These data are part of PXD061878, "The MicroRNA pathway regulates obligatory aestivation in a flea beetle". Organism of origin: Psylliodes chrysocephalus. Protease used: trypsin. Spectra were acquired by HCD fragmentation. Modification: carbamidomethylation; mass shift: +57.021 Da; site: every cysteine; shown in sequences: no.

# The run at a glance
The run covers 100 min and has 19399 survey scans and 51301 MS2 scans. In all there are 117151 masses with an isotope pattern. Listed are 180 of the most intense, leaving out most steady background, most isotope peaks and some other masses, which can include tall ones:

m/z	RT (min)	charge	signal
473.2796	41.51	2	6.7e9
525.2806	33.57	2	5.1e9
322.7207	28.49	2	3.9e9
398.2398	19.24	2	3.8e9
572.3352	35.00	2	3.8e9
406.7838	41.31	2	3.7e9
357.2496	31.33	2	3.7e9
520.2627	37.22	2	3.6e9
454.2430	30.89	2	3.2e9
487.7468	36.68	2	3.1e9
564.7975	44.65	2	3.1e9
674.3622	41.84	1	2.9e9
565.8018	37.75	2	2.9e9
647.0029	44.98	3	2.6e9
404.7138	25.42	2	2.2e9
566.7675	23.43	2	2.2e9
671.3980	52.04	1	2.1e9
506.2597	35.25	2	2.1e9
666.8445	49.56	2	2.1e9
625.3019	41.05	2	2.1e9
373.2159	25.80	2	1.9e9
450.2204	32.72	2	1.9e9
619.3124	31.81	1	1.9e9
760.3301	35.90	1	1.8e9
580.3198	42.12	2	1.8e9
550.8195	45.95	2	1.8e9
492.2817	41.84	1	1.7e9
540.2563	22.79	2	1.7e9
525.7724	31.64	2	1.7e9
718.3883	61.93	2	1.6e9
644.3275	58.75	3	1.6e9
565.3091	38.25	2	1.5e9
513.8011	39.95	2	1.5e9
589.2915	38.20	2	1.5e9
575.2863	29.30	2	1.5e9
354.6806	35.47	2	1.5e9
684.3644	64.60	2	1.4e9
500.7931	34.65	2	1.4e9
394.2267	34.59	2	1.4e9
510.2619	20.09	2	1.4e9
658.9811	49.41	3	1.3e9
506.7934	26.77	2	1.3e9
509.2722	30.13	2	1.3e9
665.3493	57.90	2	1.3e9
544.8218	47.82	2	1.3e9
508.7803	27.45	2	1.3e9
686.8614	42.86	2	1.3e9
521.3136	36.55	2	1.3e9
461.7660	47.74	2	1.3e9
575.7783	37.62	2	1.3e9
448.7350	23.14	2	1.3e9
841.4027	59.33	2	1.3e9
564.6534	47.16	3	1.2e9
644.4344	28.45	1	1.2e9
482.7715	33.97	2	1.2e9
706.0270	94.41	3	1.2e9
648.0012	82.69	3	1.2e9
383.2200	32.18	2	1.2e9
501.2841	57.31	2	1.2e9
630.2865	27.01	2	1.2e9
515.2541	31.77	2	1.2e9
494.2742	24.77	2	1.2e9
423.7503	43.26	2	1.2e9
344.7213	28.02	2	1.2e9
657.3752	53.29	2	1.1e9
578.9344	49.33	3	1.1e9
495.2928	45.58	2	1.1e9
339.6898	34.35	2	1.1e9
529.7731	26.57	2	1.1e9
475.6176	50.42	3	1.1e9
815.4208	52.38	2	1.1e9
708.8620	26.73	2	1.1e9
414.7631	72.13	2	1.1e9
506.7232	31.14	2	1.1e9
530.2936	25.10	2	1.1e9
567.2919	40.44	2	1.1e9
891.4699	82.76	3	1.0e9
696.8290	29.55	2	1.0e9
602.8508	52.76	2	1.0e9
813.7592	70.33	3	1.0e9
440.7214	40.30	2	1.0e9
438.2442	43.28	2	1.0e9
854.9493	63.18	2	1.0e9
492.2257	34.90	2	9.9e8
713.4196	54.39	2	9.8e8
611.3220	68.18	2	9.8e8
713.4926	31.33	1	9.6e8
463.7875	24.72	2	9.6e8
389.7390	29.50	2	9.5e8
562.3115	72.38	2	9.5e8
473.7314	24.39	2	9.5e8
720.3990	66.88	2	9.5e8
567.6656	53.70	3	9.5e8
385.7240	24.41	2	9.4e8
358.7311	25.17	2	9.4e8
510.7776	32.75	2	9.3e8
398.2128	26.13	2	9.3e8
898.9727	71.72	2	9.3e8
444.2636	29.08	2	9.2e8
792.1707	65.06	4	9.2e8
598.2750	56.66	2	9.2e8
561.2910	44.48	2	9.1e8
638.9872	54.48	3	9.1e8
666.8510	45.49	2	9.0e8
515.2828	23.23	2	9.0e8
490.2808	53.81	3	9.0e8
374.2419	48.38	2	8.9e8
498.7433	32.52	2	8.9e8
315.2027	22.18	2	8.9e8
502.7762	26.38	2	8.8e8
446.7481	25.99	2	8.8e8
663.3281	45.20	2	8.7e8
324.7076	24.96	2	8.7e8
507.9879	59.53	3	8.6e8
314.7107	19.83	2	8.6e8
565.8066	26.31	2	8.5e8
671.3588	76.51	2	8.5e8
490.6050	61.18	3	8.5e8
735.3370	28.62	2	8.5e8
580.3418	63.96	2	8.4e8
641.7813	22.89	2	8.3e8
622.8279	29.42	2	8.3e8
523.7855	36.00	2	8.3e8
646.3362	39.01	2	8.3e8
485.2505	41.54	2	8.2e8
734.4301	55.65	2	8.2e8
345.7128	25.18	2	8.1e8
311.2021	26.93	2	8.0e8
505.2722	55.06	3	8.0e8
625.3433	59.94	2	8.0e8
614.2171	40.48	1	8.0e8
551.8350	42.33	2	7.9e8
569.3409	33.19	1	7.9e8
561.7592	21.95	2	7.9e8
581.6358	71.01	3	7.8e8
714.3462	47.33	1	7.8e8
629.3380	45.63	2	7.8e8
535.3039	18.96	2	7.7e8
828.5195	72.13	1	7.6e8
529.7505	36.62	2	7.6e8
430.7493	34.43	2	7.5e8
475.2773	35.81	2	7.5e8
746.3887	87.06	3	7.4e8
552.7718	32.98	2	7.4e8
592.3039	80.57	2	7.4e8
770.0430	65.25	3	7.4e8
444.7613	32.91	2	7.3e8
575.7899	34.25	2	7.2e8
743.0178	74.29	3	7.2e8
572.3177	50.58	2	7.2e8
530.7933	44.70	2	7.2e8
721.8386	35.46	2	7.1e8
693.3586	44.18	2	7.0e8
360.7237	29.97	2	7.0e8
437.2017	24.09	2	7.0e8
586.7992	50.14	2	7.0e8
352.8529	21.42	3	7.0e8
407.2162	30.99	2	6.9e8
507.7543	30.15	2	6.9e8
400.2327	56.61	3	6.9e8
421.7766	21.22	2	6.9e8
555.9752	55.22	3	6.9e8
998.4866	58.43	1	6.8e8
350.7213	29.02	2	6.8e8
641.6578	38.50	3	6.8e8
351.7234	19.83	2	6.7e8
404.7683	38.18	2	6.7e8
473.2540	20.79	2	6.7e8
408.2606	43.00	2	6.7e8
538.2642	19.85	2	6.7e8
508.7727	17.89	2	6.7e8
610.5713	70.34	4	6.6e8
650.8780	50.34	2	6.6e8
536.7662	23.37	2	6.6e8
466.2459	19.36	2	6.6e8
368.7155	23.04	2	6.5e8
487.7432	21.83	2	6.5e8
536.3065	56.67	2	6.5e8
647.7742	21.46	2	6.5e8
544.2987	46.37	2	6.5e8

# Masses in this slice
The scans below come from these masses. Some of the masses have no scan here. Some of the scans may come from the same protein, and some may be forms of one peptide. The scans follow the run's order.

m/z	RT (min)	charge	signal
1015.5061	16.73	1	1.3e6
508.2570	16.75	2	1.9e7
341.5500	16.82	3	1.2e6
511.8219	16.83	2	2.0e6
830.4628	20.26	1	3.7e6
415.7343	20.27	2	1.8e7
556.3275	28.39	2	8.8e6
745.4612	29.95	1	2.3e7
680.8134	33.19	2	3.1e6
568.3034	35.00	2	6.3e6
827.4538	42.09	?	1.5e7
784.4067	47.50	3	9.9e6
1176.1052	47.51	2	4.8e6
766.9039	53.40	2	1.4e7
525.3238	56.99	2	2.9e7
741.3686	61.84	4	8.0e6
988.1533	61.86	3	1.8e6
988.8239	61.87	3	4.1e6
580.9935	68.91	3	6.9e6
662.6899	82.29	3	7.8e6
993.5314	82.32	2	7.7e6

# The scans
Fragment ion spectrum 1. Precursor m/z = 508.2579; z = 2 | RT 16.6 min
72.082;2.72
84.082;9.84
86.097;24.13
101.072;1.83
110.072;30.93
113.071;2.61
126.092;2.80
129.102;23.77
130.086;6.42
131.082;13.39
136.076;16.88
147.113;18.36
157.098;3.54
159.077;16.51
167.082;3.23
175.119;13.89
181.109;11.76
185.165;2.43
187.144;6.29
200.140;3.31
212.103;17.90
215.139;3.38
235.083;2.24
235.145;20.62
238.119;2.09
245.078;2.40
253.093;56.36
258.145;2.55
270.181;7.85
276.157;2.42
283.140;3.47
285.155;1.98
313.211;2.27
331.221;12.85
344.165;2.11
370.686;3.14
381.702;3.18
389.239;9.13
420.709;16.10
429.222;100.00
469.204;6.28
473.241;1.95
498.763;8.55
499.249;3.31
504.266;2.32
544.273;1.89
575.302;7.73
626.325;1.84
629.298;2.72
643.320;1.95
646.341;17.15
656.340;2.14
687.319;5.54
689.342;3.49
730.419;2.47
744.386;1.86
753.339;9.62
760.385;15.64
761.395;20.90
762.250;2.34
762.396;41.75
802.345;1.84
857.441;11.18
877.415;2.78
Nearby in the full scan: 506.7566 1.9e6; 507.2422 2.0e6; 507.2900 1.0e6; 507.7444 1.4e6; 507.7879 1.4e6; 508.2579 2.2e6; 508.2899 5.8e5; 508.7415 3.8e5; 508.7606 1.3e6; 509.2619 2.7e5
Marked peaks:
y1+ +K	147.11
y2+ +E	276.16
y3+ +L	389.24
y4+ +D	504.27
y5+ +A	575.30
y6+ +A	646.34
y7+ +N	760.39
y8+ +P	857.44
y8++	429.22
b2+ +AS	159.08
y1-H2O+	129.10
y1-NH3+	130.09
y2-H2O+	258.15
y8-NH3++	420.71
b3-H2O+	238.12
a2+	131.08
parent-H2O++	499.25
internal-PN	212.10
internal-PNA	283.14
internal-PNAAD	469.20
imm(K-NH3)	84.08
imm(L/I)	86.10
Rank 1: ASPNAADLEK (prob. 99%)
From: Large ribosomal subunit protein P2 (PSYICH_LOCUS11894, A0A9P0GIB5)

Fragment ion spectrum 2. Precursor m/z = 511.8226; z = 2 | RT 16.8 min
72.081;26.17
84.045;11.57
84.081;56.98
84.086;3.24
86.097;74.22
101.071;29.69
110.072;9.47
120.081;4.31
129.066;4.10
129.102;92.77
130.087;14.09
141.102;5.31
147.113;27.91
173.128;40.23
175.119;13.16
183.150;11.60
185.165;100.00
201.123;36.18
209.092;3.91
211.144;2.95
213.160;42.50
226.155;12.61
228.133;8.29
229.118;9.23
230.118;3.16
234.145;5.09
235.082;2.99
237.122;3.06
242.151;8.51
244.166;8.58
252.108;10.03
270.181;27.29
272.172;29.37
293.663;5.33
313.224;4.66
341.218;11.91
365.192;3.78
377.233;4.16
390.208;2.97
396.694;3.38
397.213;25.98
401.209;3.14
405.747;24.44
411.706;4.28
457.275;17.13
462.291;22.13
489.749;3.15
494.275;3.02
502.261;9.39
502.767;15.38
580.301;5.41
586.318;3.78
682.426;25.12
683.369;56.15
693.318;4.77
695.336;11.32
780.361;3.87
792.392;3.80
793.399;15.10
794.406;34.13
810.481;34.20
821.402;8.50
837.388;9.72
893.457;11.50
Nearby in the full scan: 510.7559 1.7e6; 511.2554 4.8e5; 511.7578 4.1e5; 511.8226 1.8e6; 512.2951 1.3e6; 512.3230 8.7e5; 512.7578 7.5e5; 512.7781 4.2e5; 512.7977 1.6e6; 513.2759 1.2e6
Marked peaks:
y1+ +K	147.11
y4+ +PNV	457.28
y6+ +PK	682.43
y7++ +A	377.23
y8+ +G	810.48
y8++	405.75
y9++ +L	462.29
b2+ +VL	213.16
b3+ +G	270.18
b4+ +A	341.22
y1-H2O+	129.10
y1-NH3+	130.09
a2+	185.17
a4+	313.22
internal-LGA	242.15
imm(V)	72.08
imm(K-NH3)	84.08
imm(L/I)	86.10
Rank 1: VLGAPKPNVK (prob. 99%)
From: Neuroglian (PSYICH_LOCUS4251, A0A9P0G7T6)

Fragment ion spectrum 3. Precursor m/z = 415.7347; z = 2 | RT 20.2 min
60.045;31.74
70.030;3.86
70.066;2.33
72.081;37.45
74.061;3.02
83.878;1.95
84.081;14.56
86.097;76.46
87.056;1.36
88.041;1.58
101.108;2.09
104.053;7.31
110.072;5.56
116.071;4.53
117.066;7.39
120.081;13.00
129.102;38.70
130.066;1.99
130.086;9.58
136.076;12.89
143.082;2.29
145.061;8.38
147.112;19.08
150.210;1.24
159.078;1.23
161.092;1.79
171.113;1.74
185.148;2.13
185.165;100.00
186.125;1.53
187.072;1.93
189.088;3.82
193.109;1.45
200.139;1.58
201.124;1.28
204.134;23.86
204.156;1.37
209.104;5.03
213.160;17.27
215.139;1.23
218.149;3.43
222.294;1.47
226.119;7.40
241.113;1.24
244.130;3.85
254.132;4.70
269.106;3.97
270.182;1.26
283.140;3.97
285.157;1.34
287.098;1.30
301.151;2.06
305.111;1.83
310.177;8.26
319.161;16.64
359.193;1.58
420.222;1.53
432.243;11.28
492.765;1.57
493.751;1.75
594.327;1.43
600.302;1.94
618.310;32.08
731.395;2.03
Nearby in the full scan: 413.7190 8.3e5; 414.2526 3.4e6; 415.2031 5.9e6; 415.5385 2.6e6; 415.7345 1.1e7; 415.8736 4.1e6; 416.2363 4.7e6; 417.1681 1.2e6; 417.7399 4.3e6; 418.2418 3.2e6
Marked peaks:
y1+ +K	147.11
y2+ +G	204.13
y3+ +N(deam)	319.16
y4+ +L	432.24
y6+ +GE	618.31
y7+ +I	731.40
b2+ +VI	213.16
b3+ +G	270.18
y1-H2O+	129.10
y1-NH3+	130.09
y2-H2O+	186.13
y3-H2O+	301.15
y6-H2O+	600.30
a2+	185.17
internal-GE-CO	159.08
internal-IG	171.11
internal-GE	187.07
imm(V)	72.08
imm(K-NH3)	84.08
imm(L/I)	86.10
imm(K)	101.11
Rank 1: VIGELN(deam)GK (prob. 99%)
From: Large ribosomal subunit protein P2 (PSYICH_LOCUS11894, A0A9P0GIB5)

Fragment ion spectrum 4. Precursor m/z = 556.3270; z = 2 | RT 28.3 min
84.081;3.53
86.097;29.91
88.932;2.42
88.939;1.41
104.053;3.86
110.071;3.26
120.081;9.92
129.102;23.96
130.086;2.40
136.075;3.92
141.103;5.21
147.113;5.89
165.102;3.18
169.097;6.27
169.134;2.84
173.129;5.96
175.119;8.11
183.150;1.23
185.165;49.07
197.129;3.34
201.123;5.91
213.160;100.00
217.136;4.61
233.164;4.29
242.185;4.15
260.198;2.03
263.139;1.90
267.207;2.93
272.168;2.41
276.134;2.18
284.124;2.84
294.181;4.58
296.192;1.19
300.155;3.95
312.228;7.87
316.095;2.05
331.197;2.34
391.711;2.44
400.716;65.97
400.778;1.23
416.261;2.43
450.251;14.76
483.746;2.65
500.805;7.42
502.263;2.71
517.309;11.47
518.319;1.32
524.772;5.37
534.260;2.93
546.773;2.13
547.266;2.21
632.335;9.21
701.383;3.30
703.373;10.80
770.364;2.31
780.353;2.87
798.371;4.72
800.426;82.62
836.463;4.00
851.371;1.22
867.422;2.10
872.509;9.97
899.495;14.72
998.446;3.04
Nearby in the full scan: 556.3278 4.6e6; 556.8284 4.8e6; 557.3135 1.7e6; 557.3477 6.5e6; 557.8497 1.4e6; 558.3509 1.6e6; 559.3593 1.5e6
Marked peaks:
y1+ +R	175.12
y4+ +AAV	416.26
y5+ +T	517.31
y6+ +D	632.34
y7+ +A	703.37
y8+ +P	800.43
y8++	400.72
y9+ +V	899.50
y9++	450.25
b2+ +VI	213.16
b3+ +V	312.23
y8-H2O++	391.71
a2+	185.17
internal-PA-CO	141.10
internal-PA	169.10
internal-VP-CO	169.13
internal-VP	197.13
internal-PAD	284.12
imm(L/I)	86.10
Rank 1: VIVPADTAAVR (prob. 99%)
From: Uncharacterized protein (PSYICH_LOCUS12210, A0A9P0GI90)

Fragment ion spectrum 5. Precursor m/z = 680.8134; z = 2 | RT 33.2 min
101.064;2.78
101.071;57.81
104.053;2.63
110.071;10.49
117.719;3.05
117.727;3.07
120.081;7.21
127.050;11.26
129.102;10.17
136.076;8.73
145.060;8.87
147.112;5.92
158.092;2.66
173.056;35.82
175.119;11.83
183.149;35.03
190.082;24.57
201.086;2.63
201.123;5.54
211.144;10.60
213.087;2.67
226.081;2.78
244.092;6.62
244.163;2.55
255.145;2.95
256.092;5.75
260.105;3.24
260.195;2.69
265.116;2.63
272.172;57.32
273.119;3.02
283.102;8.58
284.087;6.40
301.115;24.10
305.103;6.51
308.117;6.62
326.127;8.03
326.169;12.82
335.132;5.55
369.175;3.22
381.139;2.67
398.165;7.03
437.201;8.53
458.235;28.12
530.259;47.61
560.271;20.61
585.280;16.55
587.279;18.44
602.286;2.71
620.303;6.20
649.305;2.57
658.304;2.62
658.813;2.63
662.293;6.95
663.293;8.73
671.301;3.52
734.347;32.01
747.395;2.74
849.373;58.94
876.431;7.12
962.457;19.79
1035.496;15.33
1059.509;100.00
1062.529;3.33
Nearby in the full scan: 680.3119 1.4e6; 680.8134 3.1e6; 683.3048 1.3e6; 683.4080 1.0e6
Marked peaks:
y1+ +R	175.12
y2+ +P	272.17
y4+ +GE	458.24
y5+ +E	587.28
y6+ +F	734.35
y7+ +D	849.37
y8+ +I	962.46
y9+ +P	1059.51
y9++	530.26
b2+ +GD	173.06
b3+ +Q	301.12
b4+ +P	398.17
y1-NH3+	158.09
y2-NH3+	255.15
y10-H2O++	585.28
b3-H2O+	283.10
b3-NH3+	284.09
b4-NH3+	381.14
a2+	145.06
a3+	273.12
parent-H2O++	671.30
internal-PI-CO	183.15
internal-PI	211.14
internal-DQ	244.09
internal-PID	326.17
imm(Q)	101.07
imm(F)	120.08
Rank 1: GDQPIDFEGEPR as its M+1 isotope (prob. 99%)
From: Neuroglian (PSYICH_LOCUS4251, A0A9P0G7T6)

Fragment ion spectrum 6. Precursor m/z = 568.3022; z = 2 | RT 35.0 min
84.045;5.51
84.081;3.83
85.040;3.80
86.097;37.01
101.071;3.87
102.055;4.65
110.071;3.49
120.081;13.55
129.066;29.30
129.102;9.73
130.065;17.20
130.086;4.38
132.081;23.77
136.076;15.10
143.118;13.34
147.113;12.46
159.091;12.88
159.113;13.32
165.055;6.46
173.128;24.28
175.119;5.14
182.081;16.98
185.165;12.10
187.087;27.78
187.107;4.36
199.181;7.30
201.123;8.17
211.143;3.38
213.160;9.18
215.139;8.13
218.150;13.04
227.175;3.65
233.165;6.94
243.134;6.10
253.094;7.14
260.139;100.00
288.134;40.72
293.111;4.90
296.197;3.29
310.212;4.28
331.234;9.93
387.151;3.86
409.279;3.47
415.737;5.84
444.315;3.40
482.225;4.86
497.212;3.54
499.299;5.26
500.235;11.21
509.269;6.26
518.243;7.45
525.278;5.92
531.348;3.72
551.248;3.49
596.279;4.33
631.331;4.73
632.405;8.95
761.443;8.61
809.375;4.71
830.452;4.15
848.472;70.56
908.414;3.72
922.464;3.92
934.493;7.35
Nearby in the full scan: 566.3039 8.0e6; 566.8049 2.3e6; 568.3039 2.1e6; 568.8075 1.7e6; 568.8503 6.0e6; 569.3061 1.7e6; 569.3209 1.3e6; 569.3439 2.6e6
Marked peaks:
y1+ +K	147.11
y2+ +A	218.15
y3+ +I	331.23
y4+ +L	444.32
y5+ +S	531.35
y7+ +ET	761.44
y8+ +S	848.47
b2+ +TW	288.13
y1-H2O+	129.10
y1-NH3+	130.09
y2-NH3+	201.12
y8-H2O++	415.74
y9-NH3++	509.27
a2+	260.14
internal-LI-CO	199.18
internal-LI	227.18
imm(E-H2O)	84.05
imm(K-NH3)	84.08
imm(L/I)	86.10
imm(E)	102.06
imm(W)	159.09
Rank 1: TWSETSLIAK (prob. 99%)
From: Neuroglian (PSYICH_LOCUS4251, A0A9P0G7T6)

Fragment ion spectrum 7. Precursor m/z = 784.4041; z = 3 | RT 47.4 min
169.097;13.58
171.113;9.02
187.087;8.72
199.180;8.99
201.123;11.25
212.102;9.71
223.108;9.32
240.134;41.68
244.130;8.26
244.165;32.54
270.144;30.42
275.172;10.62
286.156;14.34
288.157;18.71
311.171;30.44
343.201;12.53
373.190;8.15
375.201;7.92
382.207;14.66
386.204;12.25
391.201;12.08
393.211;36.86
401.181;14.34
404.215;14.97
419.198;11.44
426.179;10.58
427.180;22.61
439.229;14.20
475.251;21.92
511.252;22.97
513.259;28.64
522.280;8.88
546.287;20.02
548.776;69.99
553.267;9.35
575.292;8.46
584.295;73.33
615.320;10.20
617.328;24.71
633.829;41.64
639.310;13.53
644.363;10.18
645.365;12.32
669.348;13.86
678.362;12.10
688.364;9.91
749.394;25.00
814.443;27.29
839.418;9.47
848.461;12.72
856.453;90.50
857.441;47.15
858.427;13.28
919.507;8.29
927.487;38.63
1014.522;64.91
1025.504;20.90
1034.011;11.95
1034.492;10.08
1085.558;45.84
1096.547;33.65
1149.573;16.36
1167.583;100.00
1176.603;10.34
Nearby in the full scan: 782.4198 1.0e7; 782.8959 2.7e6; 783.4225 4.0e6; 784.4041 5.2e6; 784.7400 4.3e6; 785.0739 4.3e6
Marked peaks:
y2+ +QK	275.17
y3+ +E	404.22
y4+ +A	475.25
y5+ +A	546.29
y6+ +A	617.33
y7+ +A	688.36
y8++ +P	393.21
y9+ +A	856.45
y10+ +A	927.49
y11+ +S	1014.52
y12+ +A	1085.56
b2+ +LS	201.12
b3+ +S	288.16
b4+ +M	419.20
b6+ +PV	615.32
b12+	1025.50
b13+ +A	1096.55
b14+ +A	1167.58
y3-H2O+	386.20
b3-H2O+	270.14
b4-H2O+	401.18
b10-H2O+	839.42
b14-H2O+	1149.57
a4+	391.20
internal-AP	169.10
internal-AV	171.11
internal-APA	240.13
internal-PVGG	311.17
internal-PAAAA	382.21
internal-PVGGGA	439.23
internal-PAAAAE	511.25
Rank 1: LSSMPVGGGAPAAAVASAAPAAAAEQK (prob. 99%)
From: Large ribosomal subunit protein P2 (PSYICH_LOCUS11894, A0A9P0GIB5)

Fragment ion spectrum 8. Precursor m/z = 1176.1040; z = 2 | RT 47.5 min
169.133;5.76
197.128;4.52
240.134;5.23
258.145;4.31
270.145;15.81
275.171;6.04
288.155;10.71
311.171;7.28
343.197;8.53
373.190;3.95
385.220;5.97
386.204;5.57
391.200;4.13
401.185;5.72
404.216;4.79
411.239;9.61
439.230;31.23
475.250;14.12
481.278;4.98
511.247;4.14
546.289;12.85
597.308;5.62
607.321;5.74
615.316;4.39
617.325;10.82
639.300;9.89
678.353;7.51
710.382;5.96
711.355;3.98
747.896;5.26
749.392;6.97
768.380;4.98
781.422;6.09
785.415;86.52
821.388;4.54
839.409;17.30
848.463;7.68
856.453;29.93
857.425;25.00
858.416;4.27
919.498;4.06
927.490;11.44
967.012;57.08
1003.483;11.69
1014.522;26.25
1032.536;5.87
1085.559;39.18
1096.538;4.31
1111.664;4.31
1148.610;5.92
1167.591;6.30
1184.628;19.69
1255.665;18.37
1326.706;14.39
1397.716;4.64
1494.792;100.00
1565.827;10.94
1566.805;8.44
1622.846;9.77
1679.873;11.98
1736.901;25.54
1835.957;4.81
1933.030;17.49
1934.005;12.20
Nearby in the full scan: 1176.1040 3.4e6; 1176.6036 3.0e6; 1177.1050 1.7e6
Same neutral mass as scan 7, at another charge and at about the same time. Shared peaks include scan 7's y3+, y4+, y5+, y6+, y9+, y10+, y11+ and y12+.
Marked peaks:
y2+ +QK	275.17
y3+ +E	404.22
y4+ +A	475.25
y5+ +A	546.29
y6+ +A	617.33
y8+ +PA	785.42
y9+ +A	856.45
y10+ +A	927.49
y11+ +S	1014.52
y12+ +A	1085.56
y13+ +V	1184.63
y14+ +A	1255.67
y15+ +A	1326.71
y17+ +PA	1494.79
y17++	747.90
y18+ +A	1565.83
y19+ +G	1622.85
y20+ +G	1679.87
y21+ +G	1736.90
y22+ +V	1835.96
y23+ +P	1933.03
y23++	967.01
y24++ +M	1032.54
b3+ +LSS	288.16
b6+ +MPV	615.32
b10+	857.43
b13+ +PAA	1096.54
b14+ +A	1167.59
b19+	1566.81
y2-NH3+	258.15
y3-H2O+	386.20
b3-H2O+	270.15
b4-H2O+	401.19
b6-H2O+	597.31
b8-H2O+	711.36
b9-H2O+	768.38
b10-H2O+	839.41
internal-PV-CO	169.13
internal-PV	197.13
internal-APA	240.13
internal-PVGG	311.17
internal-PVGGGA	439.23
internal-PAAAVA	481.28
Rank 1: LSSMPVGGGAPAAAVASAAPAAAAEQK (prob. 99%)
From: Large ribosomal subunit protein P2 (PSYICH_LOCUS11894, A0A9P0GIB5)

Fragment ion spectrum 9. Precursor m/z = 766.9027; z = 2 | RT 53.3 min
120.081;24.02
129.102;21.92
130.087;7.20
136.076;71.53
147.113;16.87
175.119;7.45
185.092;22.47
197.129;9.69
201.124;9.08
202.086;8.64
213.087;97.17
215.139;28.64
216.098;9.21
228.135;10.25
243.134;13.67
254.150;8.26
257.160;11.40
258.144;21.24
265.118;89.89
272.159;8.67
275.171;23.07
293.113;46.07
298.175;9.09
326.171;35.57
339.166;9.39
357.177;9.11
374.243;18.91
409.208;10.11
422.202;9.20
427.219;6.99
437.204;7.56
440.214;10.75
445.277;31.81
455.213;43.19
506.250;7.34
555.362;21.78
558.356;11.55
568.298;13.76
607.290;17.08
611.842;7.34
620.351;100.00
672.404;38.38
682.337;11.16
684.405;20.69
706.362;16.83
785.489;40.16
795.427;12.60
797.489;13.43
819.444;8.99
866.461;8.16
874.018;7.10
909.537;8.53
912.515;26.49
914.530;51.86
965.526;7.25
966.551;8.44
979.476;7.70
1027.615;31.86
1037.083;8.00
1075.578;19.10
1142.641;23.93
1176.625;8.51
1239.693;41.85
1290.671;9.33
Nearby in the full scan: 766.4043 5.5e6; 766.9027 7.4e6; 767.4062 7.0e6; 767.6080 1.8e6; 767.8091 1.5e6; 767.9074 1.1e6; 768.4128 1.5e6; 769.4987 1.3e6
Marked peaks:
y1+ +R	175.12
y5+	555.36
y6+ +E	684.41
y7+ +I	797.49
y8+ +D	912.52
y9+ +Y	1075.58
y10+ +T	1176.63
y11+ +N	1290.67
b2+ +EI	243.13
b3+ +N	357.18
b3-H2O+	339.17
b4-H2O+	440.21
a2+	215.14
imm(Y)	136.08
Rank 1: EINTYDIEGPIIR (prob. 99%)
From: Neuroglian (PSYICH_LOCUS4251, A0A9P0G7T6)
Looks chimeric with: YEPDIEINIAVQK [z=2] - y1+ 147.11, y2+ 275.17, b2+ 293.11, y3+ 374.24, y4+ 445.28, y6+ 672.40, y7+ 785.49, y8+ 914.53, y9+ 1027.62, y10+ 1142.64, y11+ 1239.69

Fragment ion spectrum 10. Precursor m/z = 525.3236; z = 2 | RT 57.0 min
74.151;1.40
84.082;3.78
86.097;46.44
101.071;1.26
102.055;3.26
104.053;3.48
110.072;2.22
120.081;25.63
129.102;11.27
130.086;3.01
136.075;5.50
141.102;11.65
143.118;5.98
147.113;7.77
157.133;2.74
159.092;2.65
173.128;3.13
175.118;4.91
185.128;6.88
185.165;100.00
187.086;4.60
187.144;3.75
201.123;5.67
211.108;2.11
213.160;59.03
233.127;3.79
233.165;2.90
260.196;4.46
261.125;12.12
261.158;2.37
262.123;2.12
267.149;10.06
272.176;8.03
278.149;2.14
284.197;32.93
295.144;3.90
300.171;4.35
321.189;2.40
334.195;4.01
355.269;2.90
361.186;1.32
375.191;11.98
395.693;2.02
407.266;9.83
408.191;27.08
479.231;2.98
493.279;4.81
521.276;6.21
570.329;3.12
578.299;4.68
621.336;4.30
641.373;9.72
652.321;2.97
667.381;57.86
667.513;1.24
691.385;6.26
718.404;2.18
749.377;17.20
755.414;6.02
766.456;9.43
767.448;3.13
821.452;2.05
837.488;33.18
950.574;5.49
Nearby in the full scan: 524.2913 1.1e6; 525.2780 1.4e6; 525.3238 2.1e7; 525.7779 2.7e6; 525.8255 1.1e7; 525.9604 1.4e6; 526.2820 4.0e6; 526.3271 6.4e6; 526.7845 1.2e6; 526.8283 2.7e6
Marked peaks:
y1+ +K	147.11
y2+ +I	260.20
y3+ +F	407.27
y4+ +Y	570.33
y5+ +P	667.38
y5++	334.20
y6+ +V	766.46
y7+ +A	837.49
y8+ +L	950.57
b2+ +VL	213.16
b3+ +A	284.20
y1-H2O+	129.10
y1-NH3+	130.09
a2+	185.17
internal-LA-CO	157.13
internal-LA	185.13
internal-PY-CO	233.13
internal-FI-CO	233.17
internal-PY	261.13
internal-FI	261.16
internal-PYF	408.19
internal-PYFI	521.28
imm(K-NH3)	84.08
imm(L/I)	86.10
imm(F)	120.08
imm(Y)	136.08
Rank 1: VLAVPYFIK (prob. 99%)
From: Neuroglian (PSYICH_LOCUS4251, A0A9P0G7T6)

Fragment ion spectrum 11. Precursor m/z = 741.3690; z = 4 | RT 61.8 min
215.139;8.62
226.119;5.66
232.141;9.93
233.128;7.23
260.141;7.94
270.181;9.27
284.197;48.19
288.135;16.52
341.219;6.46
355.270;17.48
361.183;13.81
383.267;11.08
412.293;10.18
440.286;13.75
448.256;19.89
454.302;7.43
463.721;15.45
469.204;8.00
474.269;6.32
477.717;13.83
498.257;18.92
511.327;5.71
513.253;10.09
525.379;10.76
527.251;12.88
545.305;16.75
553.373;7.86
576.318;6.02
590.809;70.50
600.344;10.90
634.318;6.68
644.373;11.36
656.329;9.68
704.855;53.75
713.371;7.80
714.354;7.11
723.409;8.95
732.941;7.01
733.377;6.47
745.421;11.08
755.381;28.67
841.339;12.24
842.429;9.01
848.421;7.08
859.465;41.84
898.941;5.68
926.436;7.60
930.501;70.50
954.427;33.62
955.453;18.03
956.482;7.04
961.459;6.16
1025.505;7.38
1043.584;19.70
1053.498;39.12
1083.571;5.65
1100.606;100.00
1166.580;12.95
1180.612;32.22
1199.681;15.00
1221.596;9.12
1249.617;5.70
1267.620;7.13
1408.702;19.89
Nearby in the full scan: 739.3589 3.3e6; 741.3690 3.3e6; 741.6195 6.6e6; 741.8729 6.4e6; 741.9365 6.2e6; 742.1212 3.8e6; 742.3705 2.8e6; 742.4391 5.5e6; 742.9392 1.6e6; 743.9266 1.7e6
Marked peaks:
y4+	448.26
y6+ +GA	576.32
y7+ +H	713.37
y11+	1180.61
y11++	590.81
y12++ +M	656.33
y13+ +P	1408.70
y13++	704.86
y14++ +T	755.38
y15++ +W	848.42
y16++ +T	898.94
b8+	841.34
b9+ +L	954.43
b9++	477.72
b10+ +V	1053.50
b10++	527.25
b11+ +I	1166.58
b12+ +T	1267.62
b12++	634.32
b9-NH3++	469.20
b12-H2O+	1249.62
a9+	926.44
a10+	1025.51
internal-GAP	226.12
Rank 1: GEGDRPDNLVITWTPMPQIEHGAPGFK (prob. 99%)
From: Neuroglian (PSYICH_LOCUS4251, A0A9P0G7T6)
Looks chimeric with: LGLVGLANTVAIEGR [z=2] - y2+ 232.14, b3+ 284.20, y3+ 361.18, b4+ 383.27, b5+ 440.29, y4+ 474.27, y5+ 545.31, b6+ 553.37, y6+ 644.37, y7+ 745.42, y8+ 859.47, y9+ 930.50, y10+ 1043.58, y11+ 1100.61, y12+ 1199.68

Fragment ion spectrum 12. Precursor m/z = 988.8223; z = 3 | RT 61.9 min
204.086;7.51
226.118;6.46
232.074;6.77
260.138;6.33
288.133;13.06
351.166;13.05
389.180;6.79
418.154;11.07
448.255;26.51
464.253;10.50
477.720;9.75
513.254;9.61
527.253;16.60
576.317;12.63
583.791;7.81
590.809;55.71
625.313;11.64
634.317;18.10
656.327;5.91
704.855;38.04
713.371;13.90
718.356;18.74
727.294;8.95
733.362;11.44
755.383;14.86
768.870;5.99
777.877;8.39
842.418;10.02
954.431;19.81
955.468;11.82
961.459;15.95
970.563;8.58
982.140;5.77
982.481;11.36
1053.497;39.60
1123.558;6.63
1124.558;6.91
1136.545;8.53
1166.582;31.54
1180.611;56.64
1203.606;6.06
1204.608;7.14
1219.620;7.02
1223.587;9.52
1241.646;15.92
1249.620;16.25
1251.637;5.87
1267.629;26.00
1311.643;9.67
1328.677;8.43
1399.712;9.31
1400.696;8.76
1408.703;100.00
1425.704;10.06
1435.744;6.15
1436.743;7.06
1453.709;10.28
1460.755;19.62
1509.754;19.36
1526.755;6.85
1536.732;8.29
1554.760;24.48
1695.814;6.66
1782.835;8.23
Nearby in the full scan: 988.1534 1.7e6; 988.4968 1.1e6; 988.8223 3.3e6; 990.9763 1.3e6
Marked peaks:
y4+	448.26
y6+ +GA	576.32
y7+ +H	713.37
y8+ +E	842.42
y11+ +PQI	1180.61
y11++	590.81
y12+ +M	1311.64
y12++	656.33
y13+ +P	1408.70
y13++	704.86
y14+ +T	1509.75
y14++	755.38
y15+ +W	1695.81
y17++ +IT	955.47
b7+	727.29
b9+ +NL	954.43
b9++	477.72
b10+ +V	1053.50
b10++	527.25
b11+ +I	1166.58
b11++	583.79
b12+ +T	1267.63
b12++	634.32
b13+ +W	1453.71
b14+ +T	1554.76
b14++	777.88
b16+ +PM	1782.84
b12-H2O+	1249.62
b12-H2O++	625.31
b13-H2O++	718.36
b14-H2O+	1536.73
b14-H2O++	768.87
a13+	1425.70
a14+	1526.76
parent-H2O+++	982.14
parent-NH3+++	982.48
internal-PQ	226.12
internal-TW-CO	260.14
internal-TW	288.13
internal-TWT	389.18
Rank 1: GEGDRPDNLVITWTPMPQIEHGAPGFK as its M+2 isotope (prob. 99%)
From: Neuroglian (PSYICH_LOCUS4251, A0A9P0G7T6)

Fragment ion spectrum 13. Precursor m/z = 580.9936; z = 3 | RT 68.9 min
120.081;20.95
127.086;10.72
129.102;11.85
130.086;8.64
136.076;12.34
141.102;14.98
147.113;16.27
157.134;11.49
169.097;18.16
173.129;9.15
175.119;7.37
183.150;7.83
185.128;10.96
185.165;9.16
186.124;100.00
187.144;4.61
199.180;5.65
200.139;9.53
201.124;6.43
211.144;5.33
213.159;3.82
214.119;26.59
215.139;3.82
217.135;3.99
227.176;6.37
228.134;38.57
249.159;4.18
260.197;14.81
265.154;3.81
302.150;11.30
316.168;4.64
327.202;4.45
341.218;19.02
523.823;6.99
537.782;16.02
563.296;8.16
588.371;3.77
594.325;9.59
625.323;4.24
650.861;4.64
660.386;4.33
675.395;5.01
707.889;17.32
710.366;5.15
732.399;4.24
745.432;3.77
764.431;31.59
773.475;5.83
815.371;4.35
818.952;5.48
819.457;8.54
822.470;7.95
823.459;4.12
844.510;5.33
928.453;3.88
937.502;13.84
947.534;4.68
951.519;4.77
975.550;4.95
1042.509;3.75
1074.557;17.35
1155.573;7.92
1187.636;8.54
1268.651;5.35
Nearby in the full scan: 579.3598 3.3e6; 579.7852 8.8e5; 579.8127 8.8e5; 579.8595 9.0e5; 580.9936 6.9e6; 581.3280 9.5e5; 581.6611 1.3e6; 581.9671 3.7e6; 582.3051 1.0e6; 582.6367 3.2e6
Marked peaks:
y1+ +K	147.11
y2+ +I	260.20
y3++ +I	187.14
y5+ +TN	588.37
y7+ +FS	822.47
y8+ +D	937.50
y9+ +H	1074.56
y9++	537.78
y10+ +L	1187.64
y10++	594.33
y11++ +I	650.86
y12++ +N	707.89
y13++ +I	764.43
b2+ +NV	214.12
b3+ +I	327.20
y1-H2O+	129.10
y1-NH3+	130.09
a2+	186.12
internal-VI-CO	185.17
internal-IL-CO	199.18
internal-IN-CO	200.14
internal-VI	213.16
internal-IL	227.18
internal-IN	228.13
internal-INI	341.22
imm(F)	120.08
Rank 1: NVINILHDFSTNIIK (prob. 99%)
From: Cytochrome P450 (PSYICH_LOCUS2249, A0A9P0CIU2)

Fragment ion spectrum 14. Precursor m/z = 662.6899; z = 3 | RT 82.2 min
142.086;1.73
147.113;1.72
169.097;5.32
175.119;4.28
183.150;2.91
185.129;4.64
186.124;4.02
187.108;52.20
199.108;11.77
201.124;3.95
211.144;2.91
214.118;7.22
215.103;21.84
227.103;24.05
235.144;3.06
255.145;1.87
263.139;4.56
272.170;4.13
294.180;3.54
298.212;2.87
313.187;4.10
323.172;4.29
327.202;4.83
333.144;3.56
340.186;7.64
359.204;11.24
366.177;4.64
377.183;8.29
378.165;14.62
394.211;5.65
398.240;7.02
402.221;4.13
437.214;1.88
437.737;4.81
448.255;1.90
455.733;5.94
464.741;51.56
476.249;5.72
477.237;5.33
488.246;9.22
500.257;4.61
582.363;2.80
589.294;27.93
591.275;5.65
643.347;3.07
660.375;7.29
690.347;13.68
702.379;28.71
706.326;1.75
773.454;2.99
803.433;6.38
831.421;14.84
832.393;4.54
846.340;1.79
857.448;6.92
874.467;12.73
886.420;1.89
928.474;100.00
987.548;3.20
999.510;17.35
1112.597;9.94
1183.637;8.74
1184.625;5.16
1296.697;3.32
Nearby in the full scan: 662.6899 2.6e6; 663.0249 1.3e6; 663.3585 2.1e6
Marked peaks:
y1+ +R	175.12
y2+ +P	272.17
y3+ +S	359.20
y4+ +E	488.25
y5+ +T	589.29
y6+ +I	702.38
y7+ +E	831.42
y8+ +P	928.47
y8++	464.74
y9+ +A	999.51
y9++	500.26
y10+ +L	1112.60
y11+ +A	1183.64
b2+ +DV	215.10
b3+ +Y	378.17
b4+ +V	477.24
b5+ +N	591.28
b6+ +V	690.35
b7+ +L	803.43
b8+ +A	874.47
b9+ +L	987.55
y2-NH3+	255.15
y8-H2O++	455.73
b8-NH3+	857.45
a2+	187.11
internal-AP	169.10
internal-LA	185.13
internal-VN-CO	186.12
internal-PE-CO	199.11
internal-VN	214.12
internal-PE	227.10
internal-VY-CO	235.14
internal-VY	263.14
internal-LAL	298.21
internal-VNV	313.19
internal-NVL	327.20
internal-PEI	340.19
internal-YVN	377.18
internal-NVLA	398.24
internal-VYVN	476.25
Rank 1: DVYVNVLALAPEITESPR (prob. 99%)
From: Neuroglian (PSYICH_LOCUS4251, A0A9P0G7T6)

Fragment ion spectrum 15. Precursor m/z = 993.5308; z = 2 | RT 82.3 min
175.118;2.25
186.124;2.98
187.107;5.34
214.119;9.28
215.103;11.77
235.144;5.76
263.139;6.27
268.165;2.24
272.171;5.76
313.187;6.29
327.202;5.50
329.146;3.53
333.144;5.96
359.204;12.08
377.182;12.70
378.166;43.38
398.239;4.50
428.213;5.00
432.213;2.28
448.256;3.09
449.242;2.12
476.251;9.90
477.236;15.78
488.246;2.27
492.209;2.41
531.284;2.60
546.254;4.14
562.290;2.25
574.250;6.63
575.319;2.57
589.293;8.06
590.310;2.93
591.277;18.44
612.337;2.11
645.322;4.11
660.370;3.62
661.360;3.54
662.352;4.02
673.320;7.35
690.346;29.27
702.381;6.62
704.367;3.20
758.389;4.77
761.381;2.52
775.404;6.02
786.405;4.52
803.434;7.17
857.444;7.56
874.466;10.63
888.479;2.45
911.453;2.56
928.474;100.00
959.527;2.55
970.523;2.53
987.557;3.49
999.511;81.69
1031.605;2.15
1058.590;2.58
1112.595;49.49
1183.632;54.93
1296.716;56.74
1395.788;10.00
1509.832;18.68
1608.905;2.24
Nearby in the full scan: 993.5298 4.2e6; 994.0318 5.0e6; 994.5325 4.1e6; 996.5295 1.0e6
Same neutral mass as scan 14, in a different charge state and at about the same time. The peaks in common include that scan's y3+, y4+, y5+, y6+, y8+, y9+, y10+ and y11+.
Marked peaks:
y1+ +R	175.12
y2+ +P	272.17
y3+ +S	359.20
y4+ +E	488.25
y5+ +T	589.29
y6+ +I	702.38
y8+ +PE	928.47
y9+ +A	999.51
y10+ +L	1112.60
y11+ +A	1183.63
y12+ +L	1296.72
y13+ +V	1395.79
y14+ +N	1509.83
y15+ +V	1608.91
b2+ +DV	215.10
b3+ +Y	378.17
b4+ +V	477.24
b5+ +N	591.28
b6+ +V	690.35
b7+ +L	803.43
b8+ +A	874.47
b9+ +L	987.56
b10+ +A	1058.59
y8-NH3+	911.45
b5-NH3+	574.25
b6-NH3+	673.32
b7-NH3+	786.41
b8-NH3+	857.44
b9-NH3+	970.52
a2+	187.11
a4+	449.24
a6+	662.35
internal-VN-CO	186.12
internal-VN	214.12
internal-VY-CO	235.14
internal-VY	263.14
internal-VNV	313.19
internal-NVL	327.20
internal-YVN	377.18
internal-NVLA	398.24
internal-VYVN	476.25
Rank 1: DVYVNVLALAPEITESPR (prob. 99%)
From: Neuroglian (PSYICH_LOCUS4251, A0A9P0G7T6)

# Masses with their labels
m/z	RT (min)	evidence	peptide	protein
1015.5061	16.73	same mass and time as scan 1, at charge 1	ASPNAADLEK	Large ribosomal subunit protein P2 (A0A9P0GIB5)
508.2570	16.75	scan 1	ASPNAADLEK	Large ribosomal subunit protein P2 (A0A9P0GIB5)
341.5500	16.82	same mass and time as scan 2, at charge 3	VLGAPKPNVK	Neuroglian (A0A9P0G7T6)
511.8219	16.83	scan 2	VLGAPKPNVK	Neuroglian (A0A9P0G7T6)
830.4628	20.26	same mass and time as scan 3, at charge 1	VIGELN(deam)GK	Large ribosomal subunit protein P2 (A0A9P0GIB5)
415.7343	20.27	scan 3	VIGELN(deam)GK	Large ribosomal subunit protein P2 (A0A9P0GIB5)
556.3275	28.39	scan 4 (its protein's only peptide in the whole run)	VIVPADTAAVR	Uncharacterized protein (A0A9P0GI90) (rests on one peptide)
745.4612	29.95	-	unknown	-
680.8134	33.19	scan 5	GDQPIDFEGEPR as its M+1 isotope	Neuroglian (A0A9P0G7T6)
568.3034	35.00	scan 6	TWSETSLIAK	Neuroglian (A0A9P0G7T6)
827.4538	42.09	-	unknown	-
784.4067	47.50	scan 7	LSSMPVGGGAPAAAVASAAPAAAAEQK	Large ribosomal subunit protein P2 (A0A9P0GIB5)
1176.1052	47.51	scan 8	LSSMPVGGGAPAAAVASAAPAAAAEQK	Large ribosomal subunit protein P2 (A0A9P0GIB5)
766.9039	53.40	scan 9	EINTYDIEGPIIR	Neuroglian (A0A9P0G7T6)
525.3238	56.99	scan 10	VLAVPYFIK	Neuroglian (A0A9P0G7T6)
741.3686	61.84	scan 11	GEGDRPDNLVITWTPMPQIEHGAPGFK	Neuroglian (A0A9P0G7T6)
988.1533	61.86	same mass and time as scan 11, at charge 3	GEGDRPDNLVITWTPMPQIEHGAPGFK	Neuroglian (A0A9P0G7T6)
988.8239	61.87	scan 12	GEGDRPDNLVITWTPMPQIEHGAPGFK as its M+2 isotope	Neuroglian (A0A9P0G7T6)
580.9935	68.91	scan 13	NVINILHDFSTNIIK	Cytochrome P450 (A0A9P0CIU2)
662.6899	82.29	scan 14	DVYVNVLALAPEITESPR	Neuroglian (A0A9P0G7T6)
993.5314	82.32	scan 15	DVYVNVLALAPEITESPR	Neuroglian (A0A9P0G7T6)

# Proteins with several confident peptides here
- Scans 1, 3, 7 and 8: 3 peptides of Large ribosomal subunit protein P2 (PSYICH_LOCUS11894, A0A9P0GIB5). These scans cover residues 16-25, 42-49 and 62-88 of its 113 residues.
- Scans 2, 5, 6, 9, 10, 11, 12, 14 and 15: 7 peptides of Neuroglian (PSYICH_LOCUS4251, A0A9P0G7T6). These scans cover residues 331-339, 418-435, 451-460, 555-566, 717-743, 851-860 and 1106-1118 of its 1248 residues.